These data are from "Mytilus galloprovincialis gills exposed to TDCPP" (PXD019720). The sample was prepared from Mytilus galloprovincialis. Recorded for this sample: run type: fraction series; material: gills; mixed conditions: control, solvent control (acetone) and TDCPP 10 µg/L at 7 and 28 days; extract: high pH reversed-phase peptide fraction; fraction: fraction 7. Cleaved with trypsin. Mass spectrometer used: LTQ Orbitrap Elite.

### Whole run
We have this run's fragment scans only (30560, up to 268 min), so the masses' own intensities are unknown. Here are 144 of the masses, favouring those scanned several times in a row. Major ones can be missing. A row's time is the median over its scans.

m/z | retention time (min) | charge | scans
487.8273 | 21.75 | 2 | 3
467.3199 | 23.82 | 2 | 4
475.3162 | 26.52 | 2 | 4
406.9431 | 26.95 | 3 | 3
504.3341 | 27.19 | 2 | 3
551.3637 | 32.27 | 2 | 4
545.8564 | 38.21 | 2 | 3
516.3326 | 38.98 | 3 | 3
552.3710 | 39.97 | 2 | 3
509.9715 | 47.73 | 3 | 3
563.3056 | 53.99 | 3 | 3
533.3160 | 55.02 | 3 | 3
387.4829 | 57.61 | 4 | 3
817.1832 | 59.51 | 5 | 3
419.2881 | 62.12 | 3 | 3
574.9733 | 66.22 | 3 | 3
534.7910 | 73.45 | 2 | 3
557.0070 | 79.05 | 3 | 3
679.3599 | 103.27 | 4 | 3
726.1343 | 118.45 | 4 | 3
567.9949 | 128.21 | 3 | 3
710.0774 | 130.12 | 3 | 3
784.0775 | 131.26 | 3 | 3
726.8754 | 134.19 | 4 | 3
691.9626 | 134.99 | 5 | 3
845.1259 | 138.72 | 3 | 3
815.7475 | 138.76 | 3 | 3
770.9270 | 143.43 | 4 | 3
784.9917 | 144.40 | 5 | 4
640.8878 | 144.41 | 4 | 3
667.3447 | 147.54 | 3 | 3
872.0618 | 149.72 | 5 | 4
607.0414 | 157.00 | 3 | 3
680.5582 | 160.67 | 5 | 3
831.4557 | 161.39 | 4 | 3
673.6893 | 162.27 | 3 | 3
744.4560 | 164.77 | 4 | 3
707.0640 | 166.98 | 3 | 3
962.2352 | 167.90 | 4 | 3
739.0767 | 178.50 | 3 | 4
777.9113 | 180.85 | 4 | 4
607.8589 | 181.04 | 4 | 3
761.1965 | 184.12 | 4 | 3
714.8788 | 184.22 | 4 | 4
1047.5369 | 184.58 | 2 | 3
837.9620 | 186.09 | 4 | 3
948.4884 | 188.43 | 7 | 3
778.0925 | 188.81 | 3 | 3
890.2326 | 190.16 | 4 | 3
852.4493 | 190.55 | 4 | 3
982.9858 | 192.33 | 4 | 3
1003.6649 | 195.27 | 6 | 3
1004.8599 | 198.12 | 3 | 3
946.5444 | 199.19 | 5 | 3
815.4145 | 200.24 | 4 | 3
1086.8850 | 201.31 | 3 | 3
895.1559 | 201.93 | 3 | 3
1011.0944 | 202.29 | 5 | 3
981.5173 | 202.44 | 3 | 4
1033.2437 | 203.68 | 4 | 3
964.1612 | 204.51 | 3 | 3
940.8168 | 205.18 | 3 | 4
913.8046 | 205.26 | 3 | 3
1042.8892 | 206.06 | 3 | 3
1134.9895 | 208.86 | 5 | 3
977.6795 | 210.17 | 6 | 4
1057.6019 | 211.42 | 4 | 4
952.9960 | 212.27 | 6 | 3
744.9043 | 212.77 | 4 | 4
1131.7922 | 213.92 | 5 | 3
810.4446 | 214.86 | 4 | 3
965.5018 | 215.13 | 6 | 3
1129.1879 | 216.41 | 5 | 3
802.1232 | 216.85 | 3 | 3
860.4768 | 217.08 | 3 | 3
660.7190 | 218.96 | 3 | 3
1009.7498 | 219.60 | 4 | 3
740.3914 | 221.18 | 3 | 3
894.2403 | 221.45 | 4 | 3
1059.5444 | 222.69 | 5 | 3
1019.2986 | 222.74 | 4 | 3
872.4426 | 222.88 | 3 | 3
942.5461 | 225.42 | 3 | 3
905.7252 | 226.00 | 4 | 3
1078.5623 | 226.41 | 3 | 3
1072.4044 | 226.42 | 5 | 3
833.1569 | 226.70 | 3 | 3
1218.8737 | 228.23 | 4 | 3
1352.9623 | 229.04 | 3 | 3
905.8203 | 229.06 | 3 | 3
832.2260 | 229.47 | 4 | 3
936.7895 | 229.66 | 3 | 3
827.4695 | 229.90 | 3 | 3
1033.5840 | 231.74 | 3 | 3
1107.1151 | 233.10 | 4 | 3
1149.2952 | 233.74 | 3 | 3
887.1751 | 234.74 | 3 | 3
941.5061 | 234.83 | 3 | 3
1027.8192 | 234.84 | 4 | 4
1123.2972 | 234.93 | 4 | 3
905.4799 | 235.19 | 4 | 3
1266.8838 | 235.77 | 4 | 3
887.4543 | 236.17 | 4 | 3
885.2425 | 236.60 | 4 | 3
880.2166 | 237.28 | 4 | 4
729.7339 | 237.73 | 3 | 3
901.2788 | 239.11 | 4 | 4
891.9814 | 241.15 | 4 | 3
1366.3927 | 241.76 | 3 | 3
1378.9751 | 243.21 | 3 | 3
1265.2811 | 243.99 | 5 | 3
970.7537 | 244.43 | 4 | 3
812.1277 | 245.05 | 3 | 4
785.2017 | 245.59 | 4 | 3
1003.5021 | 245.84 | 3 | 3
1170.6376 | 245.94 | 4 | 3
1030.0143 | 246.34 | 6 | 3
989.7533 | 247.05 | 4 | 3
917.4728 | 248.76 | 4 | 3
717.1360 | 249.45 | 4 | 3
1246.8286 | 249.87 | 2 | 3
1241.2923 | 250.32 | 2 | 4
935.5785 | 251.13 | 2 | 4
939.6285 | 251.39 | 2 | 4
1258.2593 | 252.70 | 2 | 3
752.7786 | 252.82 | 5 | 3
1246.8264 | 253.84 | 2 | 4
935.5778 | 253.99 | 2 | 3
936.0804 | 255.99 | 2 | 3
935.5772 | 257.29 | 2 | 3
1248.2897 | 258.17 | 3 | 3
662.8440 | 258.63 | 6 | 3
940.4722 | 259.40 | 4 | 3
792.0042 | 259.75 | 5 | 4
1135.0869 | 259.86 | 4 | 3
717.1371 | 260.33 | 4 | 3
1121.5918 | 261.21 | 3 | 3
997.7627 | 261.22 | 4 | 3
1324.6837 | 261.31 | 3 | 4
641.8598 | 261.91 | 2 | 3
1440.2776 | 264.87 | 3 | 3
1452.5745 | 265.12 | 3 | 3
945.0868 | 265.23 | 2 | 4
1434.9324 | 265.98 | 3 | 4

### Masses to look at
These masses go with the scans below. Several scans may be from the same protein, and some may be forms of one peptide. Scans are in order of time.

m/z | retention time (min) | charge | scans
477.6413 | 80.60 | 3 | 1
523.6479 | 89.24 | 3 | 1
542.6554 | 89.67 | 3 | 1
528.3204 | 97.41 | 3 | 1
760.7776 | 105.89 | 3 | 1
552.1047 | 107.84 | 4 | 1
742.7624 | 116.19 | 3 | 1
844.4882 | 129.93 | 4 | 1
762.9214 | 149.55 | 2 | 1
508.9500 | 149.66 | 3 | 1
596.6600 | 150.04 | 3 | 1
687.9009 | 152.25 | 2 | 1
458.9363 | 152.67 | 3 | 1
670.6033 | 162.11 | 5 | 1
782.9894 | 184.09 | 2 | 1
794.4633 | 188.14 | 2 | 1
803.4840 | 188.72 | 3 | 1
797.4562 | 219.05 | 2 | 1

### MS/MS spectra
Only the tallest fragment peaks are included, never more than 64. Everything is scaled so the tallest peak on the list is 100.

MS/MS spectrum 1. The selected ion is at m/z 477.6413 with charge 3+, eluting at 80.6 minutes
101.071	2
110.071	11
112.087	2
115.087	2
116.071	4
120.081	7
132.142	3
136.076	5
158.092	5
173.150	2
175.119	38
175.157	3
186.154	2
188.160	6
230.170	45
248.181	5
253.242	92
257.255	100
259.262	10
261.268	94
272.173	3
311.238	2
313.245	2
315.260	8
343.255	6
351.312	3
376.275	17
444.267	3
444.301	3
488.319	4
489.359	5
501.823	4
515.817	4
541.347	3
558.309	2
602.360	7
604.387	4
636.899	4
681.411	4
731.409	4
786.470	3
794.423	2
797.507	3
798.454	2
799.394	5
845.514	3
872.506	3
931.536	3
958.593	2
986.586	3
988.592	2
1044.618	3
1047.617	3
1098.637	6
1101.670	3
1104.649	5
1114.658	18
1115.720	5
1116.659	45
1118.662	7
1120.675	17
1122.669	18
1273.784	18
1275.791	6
What it could be:
- (+229.16)-LK(+229.16)ENSLIR - strong, 90%
Protein: Mitofusin (MGAL_10B085406, A0A8B6BT53)
Assignments: imm. R-NH3 112.087; y(1)-NH3 158.092; y(1) 175.119; tag ion 230.170; a(1) 315.260; b(1) 343.255; y(4) 488.319; b(5)++ 515.817; y(5) 602.360; y(6) 731.409

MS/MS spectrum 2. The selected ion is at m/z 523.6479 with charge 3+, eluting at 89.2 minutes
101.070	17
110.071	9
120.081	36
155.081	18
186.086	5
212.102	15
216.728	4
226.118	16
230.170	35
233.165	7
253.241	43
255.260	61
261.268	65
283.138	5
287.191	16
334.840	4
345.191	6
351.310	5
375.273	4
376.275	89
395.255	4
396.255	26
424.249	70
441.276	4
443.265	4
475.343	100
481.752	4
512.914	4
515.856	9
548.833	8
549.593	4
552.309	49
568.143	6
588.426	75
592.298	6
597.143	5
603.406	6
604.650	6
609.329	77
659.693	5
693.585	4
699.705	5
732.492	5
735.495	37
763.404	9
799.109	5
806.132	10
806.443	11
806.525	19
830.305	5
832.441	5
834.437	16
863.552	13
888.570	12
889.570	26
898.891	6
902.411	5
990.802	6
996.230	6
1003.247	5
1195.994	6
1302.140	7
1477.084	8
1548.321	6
What it could be:
- (+229.16)-GHQGPGAFLVK(+229.16) - very strong, 99%
Protein: Leucyl aminopeptidase (MGAL_10B063438, A0A8B6EFR5)
Assignments: imm. Q 101.070; imm. H 110.071; imm. F 120.081; GP internal 155.081; QG internal 186.086; GPG internal 212.102; PGA internal 226.118; tag ion 230.170; QGP internal 283.138; b(1) 287.191; y(1) 376.275; y(5)-NH3++ 395.255; a(2) 396.255; b(2) 424.249; y(2) 475.343; b(3) 552.309; y(3) 588.426; b(4)-NH3 592.298; b(4) 609.329; y(4) 735.495; b(6) 763.404; a(7) 806.443; y(5) 806.525; b(7) 834.437; y(6) 863.552

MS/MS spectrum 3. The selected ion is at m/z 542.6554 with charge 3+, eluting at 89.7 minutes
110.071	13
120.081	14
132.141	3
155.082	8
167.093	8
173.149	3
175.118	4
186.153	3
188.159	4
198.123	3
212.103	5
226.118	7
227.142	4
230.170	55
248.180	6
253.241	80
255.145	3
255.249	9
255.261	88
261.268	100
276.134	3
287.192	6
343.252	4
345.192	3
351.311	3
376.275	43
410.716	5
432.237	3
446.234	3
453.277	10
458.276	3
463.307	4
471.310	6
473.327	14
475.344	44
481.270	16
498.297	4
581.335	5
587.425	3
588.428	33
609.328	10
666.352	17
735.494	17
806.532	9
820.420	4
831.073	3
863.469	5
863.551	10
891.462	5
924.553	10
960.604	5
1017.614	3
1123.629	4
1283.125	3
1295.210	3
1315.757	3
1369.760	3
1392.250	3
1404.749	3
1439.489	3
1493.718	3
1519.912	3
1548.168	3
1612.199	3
Compared with scan 2, this peptide measures about 57.02 Da heavier. Recurring here: scan 2's b(1), y(1), y(2), y(3), y(4), y(5) and y(6). Shifted by that mass: that scan's b(2) to 481.270, b(3) to 609.328, b(4) to 666.352, b(6) to 820.420, b(7) to 891.462.
What it could be:
- (+229.16)-GH(+57.02)QGPGAFLVK(+229.16) - strong, 90%
Protein: Leucyl aminopeptidase (MGAL_10B063438, A0A8B6EFR5)
Assignments: imm. H 110.071; imm. F 120.081; GPG internal 212.103; PGA internal 226.118; tag ion 230.170; GAF internal 276.134; b(1) 287.192; y(1) 376.275; b(6)++ 410.716; b(7)++ 446.234; a(2) 453.277; y(2) 475.344; b(2) 481.270; a(3) 581.335; y(3) 588.428; b(3) 609.328; b(4) 666.352; y(4) 735.494; y(5) 806.532; b(6) 820.420; a(7) 863.469; y(6) 863.551; b(7) 891.462; y(7) 960.604

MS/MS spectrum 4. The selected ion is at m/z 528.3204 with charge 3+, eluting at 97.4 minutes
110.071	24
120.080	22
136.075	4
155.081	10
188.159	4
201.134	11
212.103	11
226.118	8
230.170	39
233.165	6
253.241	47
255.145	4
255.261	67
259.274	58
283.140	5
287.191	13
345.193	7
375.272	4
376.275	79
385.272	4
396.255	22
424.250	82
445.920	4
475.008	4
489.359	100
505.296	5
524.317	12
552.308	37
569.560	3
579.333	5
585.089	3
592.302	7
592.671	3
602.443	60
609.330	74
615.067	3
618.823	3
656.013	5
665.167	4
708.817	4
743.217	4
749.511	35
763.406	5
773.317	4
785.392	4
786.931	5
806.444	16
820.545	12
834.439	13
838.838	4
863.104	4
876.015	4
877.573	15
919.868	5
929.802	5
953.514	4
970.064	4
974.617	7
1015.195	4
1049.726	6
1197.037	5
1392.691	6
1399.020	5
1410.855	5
What it could be:
- (+229.16)-GHQGPGAFLIK(+229.16) - very strong, 99%
Protein: a variant or close relative of Leucyl aminopeptidase (MGAL_10B063438, A0A8B6EFR5)
Assignments: imm. H 110.071; imm. F 120.080; GP internal 155.081; GPG internal 212.103; PGA internal 226.118; tag ion 230.170; QGP internal 283.140; b(1) 287.191; y(1) 376.275; a(2) 396.255; b(2) 424.250; y(2) 489.359; a(3) 524.317; b(3) 552.308; b(4)-NH3 592.302; y(3) 602.443; b(4) 609.330; y(4) 749.511; b(6) 763.406; a(7) 806.444; y(5) 820.545; b(7) 834.439; y(6) 877.573; y(7) 974.617

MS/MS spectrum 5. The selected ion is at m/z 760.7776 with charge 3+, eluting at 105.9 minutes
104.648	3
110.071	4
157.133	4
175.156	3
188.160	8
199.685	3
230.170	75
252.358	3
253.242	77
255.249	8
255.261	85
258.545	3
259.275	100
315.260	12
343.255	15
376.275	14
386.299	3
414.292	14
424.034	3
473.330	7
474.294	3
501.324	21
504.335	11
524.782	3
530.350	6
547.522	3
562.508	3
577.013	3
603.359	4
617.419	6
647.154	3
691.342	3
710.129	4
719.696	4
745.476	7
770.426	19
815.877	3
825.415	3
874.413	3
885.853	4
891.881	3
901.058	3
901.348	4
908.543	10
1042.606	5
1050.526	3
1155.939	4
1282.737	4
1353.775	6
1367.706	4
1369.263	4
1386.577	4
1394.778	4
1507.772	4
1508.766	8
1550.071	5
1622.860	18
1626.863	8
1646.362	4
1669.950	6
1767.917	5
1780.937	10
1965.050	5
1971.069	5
What it could be:
- (+229.16)-LASPGDASSK(+229.16)YQIQK(+229.16) - very strong, 99%
Protein: non-specific serine/threonine protein kinase (MGAL_10B094102, A0A8B6HFZ0)
Assignments: tag ion 230.170; a(1) 315.260; b(1) 343.255; y(1) 376.275; a(2) 386.299; b(2) 414.292; a(3) 473.330; b(3) 501.324; y(2) 504.335; y(3) 617.419; y(4) 745.476; b(6) 770.426; y(5) 908.543

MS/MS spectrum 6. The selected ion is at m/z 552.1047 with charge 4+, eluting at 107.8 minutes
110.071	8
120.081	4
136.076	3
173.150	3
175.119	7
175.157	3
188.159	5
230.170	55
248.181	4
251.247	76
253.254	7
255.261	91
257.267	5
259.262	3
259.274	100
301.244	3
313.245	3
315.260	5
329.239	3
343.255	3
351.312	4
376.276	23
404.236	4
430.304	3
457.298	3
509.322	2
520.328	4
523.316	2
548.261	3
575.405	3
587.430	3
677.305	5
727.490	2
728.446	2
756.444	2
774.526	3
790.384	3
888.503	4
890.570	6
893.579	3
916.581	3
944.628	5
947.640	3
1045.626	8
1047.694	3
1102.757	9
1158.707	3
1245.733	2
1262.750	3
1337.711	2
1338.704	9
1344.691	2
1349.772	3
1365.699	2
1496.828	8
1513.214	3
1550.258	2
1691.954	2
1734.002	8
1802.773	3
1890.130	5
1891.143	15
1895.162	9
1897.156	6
What it could be:
- (+229.16)-K(+229.16)LSEEISNLK(+229.16)K(+229.16) - strong, 90%
Protein: Leucine-rich repeat flightless-interacting protein 2 (MGAL_10B093746, A0A8B6DWI0)
Assignments: tag ion 230.170; y(1) 376.276; b(5)++ 523.316; b(1) 587.430; b(4) 916.581; b(5) 1045.626; y(5) 1047.694; b(6) 1158.707; b(7) 1245.733

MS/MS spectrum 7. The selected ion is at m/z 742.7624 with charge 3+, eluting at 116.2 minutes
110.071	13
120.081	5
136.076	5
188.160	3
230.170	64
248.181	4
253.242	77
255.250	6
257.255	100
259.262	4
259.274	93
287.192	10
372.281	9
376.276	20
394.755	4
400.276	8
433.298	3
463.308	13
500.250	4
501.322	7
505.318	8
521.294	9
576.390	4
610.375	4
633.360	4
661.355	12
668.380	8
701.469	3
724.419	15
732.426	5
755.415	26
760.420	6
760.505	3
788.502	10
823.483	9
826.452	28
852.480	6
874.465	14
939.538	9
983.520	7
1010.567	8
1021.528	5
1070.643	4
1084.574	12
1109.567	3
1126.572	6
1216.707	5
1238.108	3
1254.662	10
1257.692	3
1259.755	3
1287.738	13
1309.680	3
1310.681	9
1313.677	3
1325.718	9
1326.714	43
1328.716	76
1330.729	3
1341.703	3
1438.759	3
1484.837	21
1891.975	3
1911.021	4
What it could be:
- (+229.16)-NK(+229.16)SPPSFAIASYEK(+229.16) - very strong, 99%
Protein: Cadherin domain-containing protein (MGAL_10B028707, A0A8B6GLY9)
Assignments: imm. F 120.081; imm. Y 136.076; tag ion 230.170; y(1) 376.276; b(3)++ 394.755; y(2) 505.318; y(3) 668.380; b(2) 701.469; y(4) 755.415; a(3) 760.505; b(3) 788.502; y(5) 826.452; b(12)-H2O++ 852.480; y(6) 939.538; y(7) 1010.567; b(7) 1216.707; a(8) 1259.755; b(8) 1287.738; y(10) 1341.703; y(11) 1438.759

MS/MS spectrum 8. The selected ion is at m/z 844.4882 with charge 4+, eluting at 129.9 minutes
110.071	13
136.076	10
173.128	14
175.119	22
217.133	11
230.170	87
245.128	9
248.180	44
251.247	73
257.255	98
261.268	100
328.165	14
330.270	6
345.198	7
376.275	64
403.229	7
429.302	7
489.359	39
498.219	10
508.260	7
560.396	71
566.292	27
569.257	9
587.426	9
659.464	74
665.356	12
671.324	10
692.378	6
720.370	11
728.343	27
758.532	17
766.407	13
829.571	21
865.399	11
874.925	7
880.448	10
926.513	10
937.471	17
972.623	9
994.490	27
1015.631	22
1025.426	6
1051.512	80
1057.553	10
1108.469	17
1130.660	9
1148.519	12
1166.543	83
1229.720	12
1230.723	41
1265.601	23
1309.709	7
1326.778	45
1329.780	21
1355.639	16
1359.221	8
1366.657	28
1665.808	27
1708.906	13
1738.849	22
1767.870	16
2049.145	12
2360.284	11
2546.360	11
What it could be:
- (+229.16)-K(+229.16)LGSGASGNVC(+57.02)MAK(+229.16)PVDADAVVAIK(+229.16) - very strong, 99%
Protein: non-specific serine/threonine protein kinase (MGAL_10B094102, A0A8B6HFZ0)
Assignments: tag ion 230.170; y(1) 376.275; y(2) 489.359; PVDAD internal 498.219; y(3) 560.396; PVDADA internal 569.257; b(1) 587.426; y(4) 659.464; C(+57.02)MAK(+229.16) internal 720.370; y(5) 758.532; y(6) 829.571; b(6) 972.623; y(8) 1015.631; y(9) 1130.660; y(10) 1229.720; b(9) 1230.723; y(22)++ 1309.709; y(11) 1326.778; b(10) 1329.780; b(14) 2049.145; b(17) 2360.284; b(19) 2546.360

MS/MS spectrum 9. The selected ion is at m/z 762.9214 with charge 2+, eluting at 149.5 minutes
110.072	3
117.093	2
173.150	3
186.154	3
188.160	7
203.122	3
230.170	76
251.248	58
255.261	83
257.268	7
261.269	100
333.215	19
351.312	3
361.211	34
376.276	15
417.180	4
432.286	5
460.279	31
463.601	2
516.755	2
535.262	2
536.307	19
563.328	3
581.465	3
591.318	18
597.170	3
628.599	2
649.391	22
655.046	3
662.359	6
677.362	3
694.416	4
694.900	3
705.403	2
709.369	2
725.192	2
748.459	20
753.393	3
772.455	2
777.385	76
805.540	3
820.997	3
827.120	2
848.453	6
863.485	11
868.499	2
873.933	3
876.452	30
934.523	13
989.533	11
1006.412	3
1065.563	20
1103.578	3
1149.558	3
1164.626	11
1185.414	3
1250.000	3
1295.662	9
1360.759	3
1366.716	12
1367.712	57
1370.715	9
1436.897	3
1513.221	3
What it could be:
- (+229.16)-MVMADVLC(+57.02)K(+229.16) - very strong, 99%
Protein: Leucyl aminopeptidase (MGAL_10B063438, A0A8B6EFR5)
Assignments: tag ion 230.170; a(1) 333.215; b(1) 361.211; y(1) 376.276; VMAD internal 417.180; a(2) 432.286; b(2) 460.279; y(2) 536.307; a(3) 563.328; b(3) 591.318; y(3) 649.391; b(4) 662.359; y(4) 748.459; b(5) 777.385; a(6) 848.453; y(5) 863.485; b(6) 876.452; y(6) 934.523; b(7) 989.533; y(7) 1065.563; b(8) 1149.558; y(8) 1164.626

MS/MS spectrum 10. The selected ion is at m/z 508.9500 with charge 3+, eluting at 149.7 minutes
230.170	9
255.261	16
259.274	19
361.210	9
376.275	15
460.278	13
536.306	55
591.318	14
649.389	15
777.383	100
The same neutral mass as scan 9, at another charge and at about the same time. The peaks in common include that scan's b(1), b(2), b(3), b(5), y(1), y(2) and y(3).
What it could be:
- (+229.16)-MVMADVLC(+57.02)K(+229.16) - very strong, 99%
Protein: Leucyl aminopeptidase (MGAL_10B063438, A0A8B6EFR5)
Assignments: tag ion 230.170; b(1) 361.210; y(1) 376.275; b(2) 460.278; y(2) 536.306; b(3) 591.318; y(3) 649.389; b(5) 777.383

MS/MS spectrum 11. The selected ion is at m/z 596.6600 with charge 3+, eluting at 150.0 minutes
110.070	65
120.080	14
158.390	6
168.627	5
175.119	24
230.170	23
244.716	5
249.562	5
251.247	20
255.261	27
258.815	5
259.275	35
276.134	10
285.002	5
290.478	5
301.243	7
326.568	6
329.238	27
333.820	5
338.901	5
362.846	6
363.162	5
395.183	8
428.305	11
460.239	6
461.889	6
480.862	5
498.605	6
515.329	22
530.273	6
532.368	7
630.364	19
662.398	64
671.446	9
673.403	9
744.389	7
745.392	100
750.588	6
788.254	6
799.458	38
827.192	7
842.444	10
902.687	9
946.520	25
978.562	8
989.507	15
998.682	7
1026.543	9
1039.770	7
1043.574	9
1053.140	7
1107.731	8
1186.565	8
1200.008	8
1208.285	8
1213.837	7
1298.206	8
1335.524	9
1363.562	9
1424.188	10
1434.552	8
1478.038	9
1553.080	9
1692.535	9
What it could be:
- (+229.16)-VVSDDPFHFQVLR - very strong, 99%
Protein: Maltase-glucoamylase (MGAL_10B046927, A0A8B6EQ07)
Assignments: imm. H 110.070; imm. F 120.080; y(1) 175.119; tag ion 230.170; FQ internal 276.134; a(1) 301.243; b(1) 329.238; b(2) 428.305; b(4) 630.364; y(5) 662.398; b(5) 745.392; y(6) 799.458; b(6) 842.444; y(7) 946.520; b(7) 989.507; y(8)-NH3 1026.543; y(8) 1043.574

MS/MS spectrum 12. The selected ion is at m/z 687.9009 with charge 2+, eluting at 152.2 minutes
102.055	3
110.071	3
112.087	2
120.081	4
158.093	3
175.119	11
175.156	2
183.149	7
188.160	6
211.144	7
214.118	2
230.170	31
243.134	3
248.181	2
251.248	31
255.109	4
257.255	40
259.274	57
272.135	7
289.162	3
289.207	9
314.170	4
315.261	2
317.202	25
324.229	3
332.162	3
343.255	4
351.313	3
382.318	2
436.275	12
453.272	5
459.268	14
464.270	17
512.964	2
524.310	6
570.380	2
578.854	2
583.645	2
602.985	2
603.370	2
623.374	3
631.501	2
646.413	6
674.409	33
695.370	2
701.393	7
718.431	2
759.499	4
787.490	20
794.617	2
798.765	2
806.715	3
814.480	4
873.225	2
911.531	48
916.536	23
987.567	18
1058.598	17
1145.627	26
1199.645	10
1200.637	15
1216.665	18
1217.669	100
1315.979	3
What it could be:
- (+229.16)-SFPLLEAVNR - very strong, 99%
Protein: Leucyl aminopeptidase (MGAL_10B063438, A0A8B6EFR5)
Assignments: imm. E 102.055; imm. R-NH3 112.087; imm. F 120.081; y(1)-NH3 158.093; y(1) 175.119; tag ion 230.170; y(2)-NH3 272.135; y(2) 289.162; a(1) 289.207; LEA internal 314.170; b(1) 317.202; PLL internal 324.229; a(2) 436.275; PLLE internal 453.272; y(4) 459.268; b(2) 464.270; PLLEA internal 524.310; PLLEAV internal 623.374; a(4) 646.413; b(4) 674.409; y(6) 701.393; a(5) 759.499; b(5) 787.490; y(7) 814.480; y(8) 911.531; b(6) 916.536; b(7) 987.567; y(9) 1058.598

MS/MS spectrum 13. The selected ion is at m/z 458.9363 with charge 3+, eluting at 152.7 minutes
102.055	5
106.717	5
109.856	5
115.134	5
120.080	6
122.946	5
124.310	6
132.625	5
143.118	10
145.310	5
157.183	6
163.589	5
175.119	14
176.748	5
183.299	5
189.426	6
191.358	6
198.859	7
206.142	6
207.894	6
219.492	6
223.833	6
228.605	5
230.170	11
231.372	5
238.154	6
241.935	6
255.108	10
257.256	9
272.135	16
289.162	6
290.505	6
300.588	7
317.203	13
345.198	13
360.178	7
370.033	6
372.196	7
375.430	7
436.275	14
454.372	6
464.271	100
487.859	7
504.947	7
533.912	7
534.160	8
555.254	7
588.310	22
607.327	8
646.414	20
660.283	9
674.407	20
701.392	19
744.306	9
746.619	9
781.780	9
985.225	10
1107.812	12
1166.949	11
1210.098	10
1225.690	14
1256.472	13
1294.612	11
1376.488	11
The same neutral mass as scan 12, at another charge and at about the same time. Recurring here: scan 12's b(1), b(2), b(4), y(1), y(2) and y(6).
What it could be:
- (+229.16)-SFPLLEAVNR - very strong, 99%
Protein: Leucyl aminopeptidase (MGAL_10B063438, A0A8B6EFR5)
Assignments: imm. E 102.055; imm. F 120.080; y(1) 175.119; tag ion 230.170; y(2)-NH3 272.135; y(2) 289.162; b(1) 317.203; a(2) 436.275; b(2) 464.271; y(5) 588.310; a(4) 646.414; b(4) 674.407; y(6) 701.392

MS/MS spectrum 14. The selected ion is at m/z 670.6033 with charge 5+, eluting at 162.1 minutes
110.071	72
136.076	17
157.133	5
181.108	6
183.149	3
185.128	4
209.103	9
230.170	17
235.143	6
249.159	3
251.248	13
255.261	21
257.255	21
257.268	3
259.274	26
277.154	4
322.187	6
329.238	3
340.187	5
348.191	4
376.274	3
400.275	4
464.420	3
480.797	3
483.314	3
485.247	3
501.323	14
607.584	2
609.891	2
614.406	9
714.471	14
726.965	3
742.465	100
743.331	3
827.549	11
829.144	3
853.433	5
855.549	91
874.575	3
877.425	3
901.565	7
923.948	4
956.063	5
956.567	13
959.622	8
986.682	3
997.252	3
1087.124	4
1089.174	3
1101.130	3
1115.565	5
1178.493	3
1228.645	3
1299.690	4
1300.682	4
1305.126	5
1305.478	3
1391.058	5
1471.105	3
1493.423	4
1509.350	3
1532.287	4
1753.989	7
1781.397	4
What it could be:
- (+229.16)-VATLGALHALYVPLEIREDVPEK(+229.16)K(+229.16) - strong, 90%
Protein: Leucyl aminopeptidase (MGAL_10B063438, A0A8B6EFR5)
Assignments: imm. H 110.071; imm. Y 136.076; AL-CO internal 157.133; HA-CO internal 181.108; AL internal 185.128; HA internal 209.103; tag ion 230.170; LY-CO internal 249.159; LY internal 277.154; ALH internal 322.187; b(1) 329.238; PLE internal 340.187; ALY internal 348.191; y(1) 376.274; b(2) 400.275; b(3)-H2O 483.314; HALY internal 485.247; b(3) 501.323; b(4) 614.406; a(6) 714.471; b(6) 742.465; a(7) 827.549; b(7) 855.549; y(12)++ 956.063; y(4) 959.622; y(14)++ 1087.124

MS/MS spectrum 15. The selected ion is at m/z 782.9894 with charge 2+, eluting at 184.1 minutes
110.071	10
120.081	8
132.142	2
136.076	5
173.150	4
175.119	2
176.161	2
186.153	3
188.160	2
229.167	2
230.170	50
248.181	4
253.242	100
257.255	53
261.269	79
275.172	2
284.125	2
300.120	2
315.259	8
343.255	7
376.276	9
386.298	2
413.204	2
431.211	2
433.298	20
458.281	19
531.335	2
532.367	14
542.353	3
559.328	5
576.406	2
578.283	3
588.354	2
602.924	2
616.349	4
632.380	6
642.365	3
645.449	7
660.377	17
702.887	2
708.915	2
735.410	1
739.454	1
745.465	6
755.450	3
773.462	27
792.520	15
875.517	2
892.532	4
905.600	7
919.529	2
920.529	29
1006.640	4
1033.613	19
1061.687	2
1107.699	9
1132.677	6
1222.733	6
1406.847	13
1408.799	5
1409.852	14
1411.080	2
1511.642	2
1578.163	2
What it could be:
- (+229.16)-IDTTLFLVGK(+229.16) - very strong, 99%
Protein: Leucyl aminopeptidase (MGAL_10B063438, A0A8B6EFR5)
Assignments: imm. F 120.081; tag ion 230.170; a(1) 315.259; b(1) 343.255; y(1) 376.276; DTTL internal 431.211; y(2) 433.298; b(2) 458.281; a(3) 531.335; y(3) 532.367; b(3) 559.328; a(4) 632.380; b(4)-H2O 642.365; y(4) 645.449; b(4) 660.377; a(5) 745.465; b(5)-H2O 755.450; b(5) 773.462; y(5) 792.520; a(6) 892.532; y(6) 905.600; b(6) 920.529; b(7) 1033.613; y(8) 1107.699; b(8) 1132.677; y(9) 1222.733

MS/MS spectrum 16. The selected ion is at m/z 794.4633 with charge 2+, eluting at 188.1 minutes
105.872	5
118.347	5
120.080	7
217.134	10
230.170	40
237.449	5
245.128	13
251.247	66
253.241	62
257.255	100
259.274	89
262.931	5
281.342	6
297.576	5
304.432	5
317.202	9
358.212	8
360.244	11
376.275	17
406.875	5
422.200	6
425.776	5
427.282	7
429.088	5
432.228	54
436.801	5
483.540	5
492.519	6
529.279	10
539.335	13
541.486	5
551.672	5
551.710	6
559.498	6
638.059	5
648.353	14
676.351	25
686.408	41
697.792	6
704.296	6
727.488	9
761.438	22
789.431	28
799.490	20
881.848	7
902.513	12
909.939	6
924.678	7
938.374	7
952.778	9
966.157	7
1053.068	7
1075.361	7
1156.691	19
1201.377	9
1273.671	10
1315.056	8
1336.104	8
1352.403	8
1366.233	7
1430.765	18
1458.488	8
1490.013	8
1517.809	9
What it could be:
- (+229.16)-SDPFLIFYK(+229.16) - very strong, 99%
Protein: Copine-8 (MGAL_10B008809, A0A8B6FRD8)
Assignments: imm. F 120.080; tag ion 230.170; b(1) 317.202; PFL internal 358.212; y(1) 376.275; b(2) 432.228; b(3) 529.279; y(2) 539.335; a(4) 648.353; b(4) 676.351; y(3) 686.408; a(5) 761.438; b(5) 789.431; y(4) 799.490; b(6) 902.513; y(7) 1156.691

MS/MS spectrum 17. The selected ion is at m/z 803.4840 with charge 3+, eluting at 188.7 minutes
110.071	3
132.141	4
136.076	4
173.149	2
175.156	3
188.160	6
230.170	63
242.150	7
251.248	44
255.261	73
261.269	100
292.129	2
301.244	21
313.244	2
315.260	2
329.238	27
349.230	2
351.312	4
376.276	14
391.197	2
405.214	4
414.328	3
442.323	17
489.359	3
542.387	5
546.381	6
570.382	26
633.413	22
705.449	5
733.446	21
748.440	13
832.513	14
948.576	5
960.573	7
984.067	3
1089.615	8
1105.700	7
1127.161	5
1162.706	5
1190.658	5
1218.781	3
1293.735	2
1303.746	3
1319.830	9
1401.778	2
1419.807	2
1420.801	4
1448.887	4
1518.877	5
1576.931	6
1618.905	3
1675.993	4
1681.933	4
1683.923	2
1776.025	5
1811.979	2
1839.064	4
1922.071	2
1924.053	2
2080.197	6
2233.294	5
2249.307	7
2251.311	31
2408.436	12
What it could be:
- (+229.16)-VLQYVQETLK(+229.16)DSGIK(+229.16) - very strong, 99%
Protein: Leucyl aminopeptidase (MGAL_10B063438, A0A8B6EFR5)
Assignments: imm. Y 136.076; tag ion 230.170; a(1) 301.244; b(1) 329.238; y(1) 376.276; QYV internal 391.197; LQY internal 405.214; a(2) 414.328; b(2) 442.323; y(2) 489.359; a(3) 542.387; y(3) 546.381; b(3) 570.382; y(4) 633.413; a(4) 705.449; b(4) 733.446; y(5) 748.440; b(5) 832.513; b(6) 960.573; y(13)++ 984.067; b(7) 1089.615; y(6) 1105.700; b(8) 1190.658; y(7) 1218.781; b(9) 1303.746; y(8) 1319.830; y(10) 1576.931; y(11) 1675.993; b(11) 1776.025; y(12) 1839.064; y(14) 2080.197; parent 2408.436

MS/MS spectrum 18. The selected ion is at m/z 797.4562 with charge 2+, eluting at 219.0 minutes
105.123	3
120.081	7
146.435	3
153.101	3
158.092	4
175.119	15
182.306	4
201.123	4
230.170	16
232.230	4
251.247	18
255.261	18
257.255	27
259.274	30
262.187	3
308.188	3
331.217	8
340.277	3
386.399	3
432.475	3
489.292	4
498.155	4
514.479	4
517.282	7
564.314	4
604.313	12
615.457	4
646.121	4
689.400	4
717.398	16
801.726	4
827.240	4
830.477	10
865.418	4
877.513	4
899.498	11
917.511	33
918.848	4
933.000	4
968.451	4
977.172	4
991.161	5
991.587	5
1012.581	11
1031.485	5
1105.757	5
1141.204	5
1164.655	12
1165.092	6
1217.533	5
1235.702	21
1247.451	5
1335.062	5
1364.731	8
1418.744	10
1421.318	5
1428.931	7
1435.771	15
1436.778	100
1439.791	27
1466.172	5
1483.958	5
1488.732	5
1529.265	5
What it could be:
- (+229.16)-EASSLLSLLFER - very strong, 99%
Protein: Novel protein kinase C delta type (MGAL_10B088283, A0A8B6FL74)
Assignments: imm. F 120.081; y(1)-NH3 158.092; y(1) 175.119; tag ion 230.170; a(1) 331.217; a(3) 489.292; b(3) 517.282; y(4) 564.314; b(4) 604.313; a(5) 689.400; b(5) 717.398; b(6) 830.477; y(7) 877.513; b(7)-H2O 899.498; b(7) 917.511; b(8)-H2O 1012.581; y(10) 1164.655; y(11) 1235.702

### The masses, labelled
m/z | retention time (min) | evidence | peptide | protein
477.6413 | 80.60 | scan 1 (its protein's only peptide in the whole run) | (+229.16)-LK(+229.16)ENSLIR | Mitofusin (A0A8B6BT53) (rests on one peptide)
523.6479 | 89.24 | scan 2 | (+229.16)-GHQGPGAFLVK(+229.16) | Leucyl aminopeptidase (A0A8B6EFR5)
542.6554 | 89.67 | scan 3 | (+229.16)-GH(+57.02)QGPGAFLVK(+229.16) | Leucyl aminopeptidase (A0A8B6EFR5)
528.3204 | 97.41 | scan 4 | (+229.16)-GHQGPGAFLIK(+229.16) | a variant or close relative of Leucyl aminopeptidase (A0A8B6EFR5)
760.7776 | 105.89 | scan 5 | (+229.16)-LASPGDASSK(+229.16)YQIQK(+229.16) | non-specific serine/threonine protein kinase (A0A8B6HFZ0)
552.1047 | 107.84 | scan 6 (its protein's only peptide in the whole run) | (+229.16)-K(+229.16)LSEEISNLK(+229.16)K(+229.16) | Leucine-rich repeat flightless-interacting protein 2 (A0A8B6DWI0) (rests on one peptide)
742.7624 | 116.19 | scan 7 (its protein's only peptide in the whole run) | (+229.16)-NK(+229.16)SPPSFAIASYEK(+229.16) | Cadherin domain-containing protein (A0A8B6GLY9) (rests on one peptide)
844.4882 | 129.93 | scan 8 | (+229.16)-K(+229.16)LGSGASGNVC(+57.02)MAK(+229.16)PVDADAVVAIK(+229.16) | non-specific serine/threonine protein kinase (A0A8B6HFZ0)
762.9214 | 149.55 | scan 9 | (+229.16)-MVMADVLC(+57.02)K(+229.16) | Leucyl aminopeptidase (A0A8B6EFR5)
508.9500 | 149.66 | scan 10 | (+229.16)-MVMADVLC(+57.02)K(+229.16) | Leucyl aminopeptidase (A0A8B6EFR5)
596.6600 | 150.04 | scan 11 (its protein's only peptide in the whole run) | (+229.16)-VVSDDPFHFQVLR | Maltase-glucoamylase (A0A8B6EQ07) (rests on one peptide)
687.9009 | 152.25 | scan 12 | (+229.16)-SFPLLEAVNR | Leucyl aminopeptidase (A0A8B6EFR5)
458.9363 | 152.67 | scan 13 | (+229.16)-SFPLLEAVNR | Leucyl aminopeptidase (A0A8B6EFR5)
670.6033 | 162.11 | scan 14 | (+229.16)-VATLGALHALYVPLEIREDVPEK(+229.16)K(+229.16) | Leucyl aminopeptidase (A0A8B6EFR5)
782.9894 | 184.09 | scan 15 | (+229.16)-IDTTLFLVGK(+229.16) | Leucyl aminopeptidase (A0A8B6EFR5)
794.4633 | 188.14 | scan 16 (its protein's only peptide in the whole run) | (+229.16)-SDPFLIFYK(+229.16) | Copine-8 (A0A8B6FRD8) (rests on one peptide)
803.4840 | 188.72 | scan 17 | (+229.16)-VLQYVQETLK(+229.16)DSGIK(+229.16) | Leucyl aminopeptidase (A0A8B6EFR5)
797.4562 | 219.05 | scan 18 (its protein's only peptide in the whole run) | (+229.16)-EASSLLSLLFER | Novel protein kinase C delta type (A0A8B6FL74) (rests on one peptide)

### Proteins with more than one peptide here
- Scans 2, 3, 4, 9, 10, 12, 13, 14, 15 and 17: 7 peptides of Leucyl aminopeptidase (MGAL_10B063438, A0A8B6EFR5) or of its close relatives.
- Scans 5 and 8: 2 peptides of non-specific serine/threonine protein kinase (MGAL_10B094102, A0A8B6HFZ0). These scans cover residues 201-240 of its 486 residues.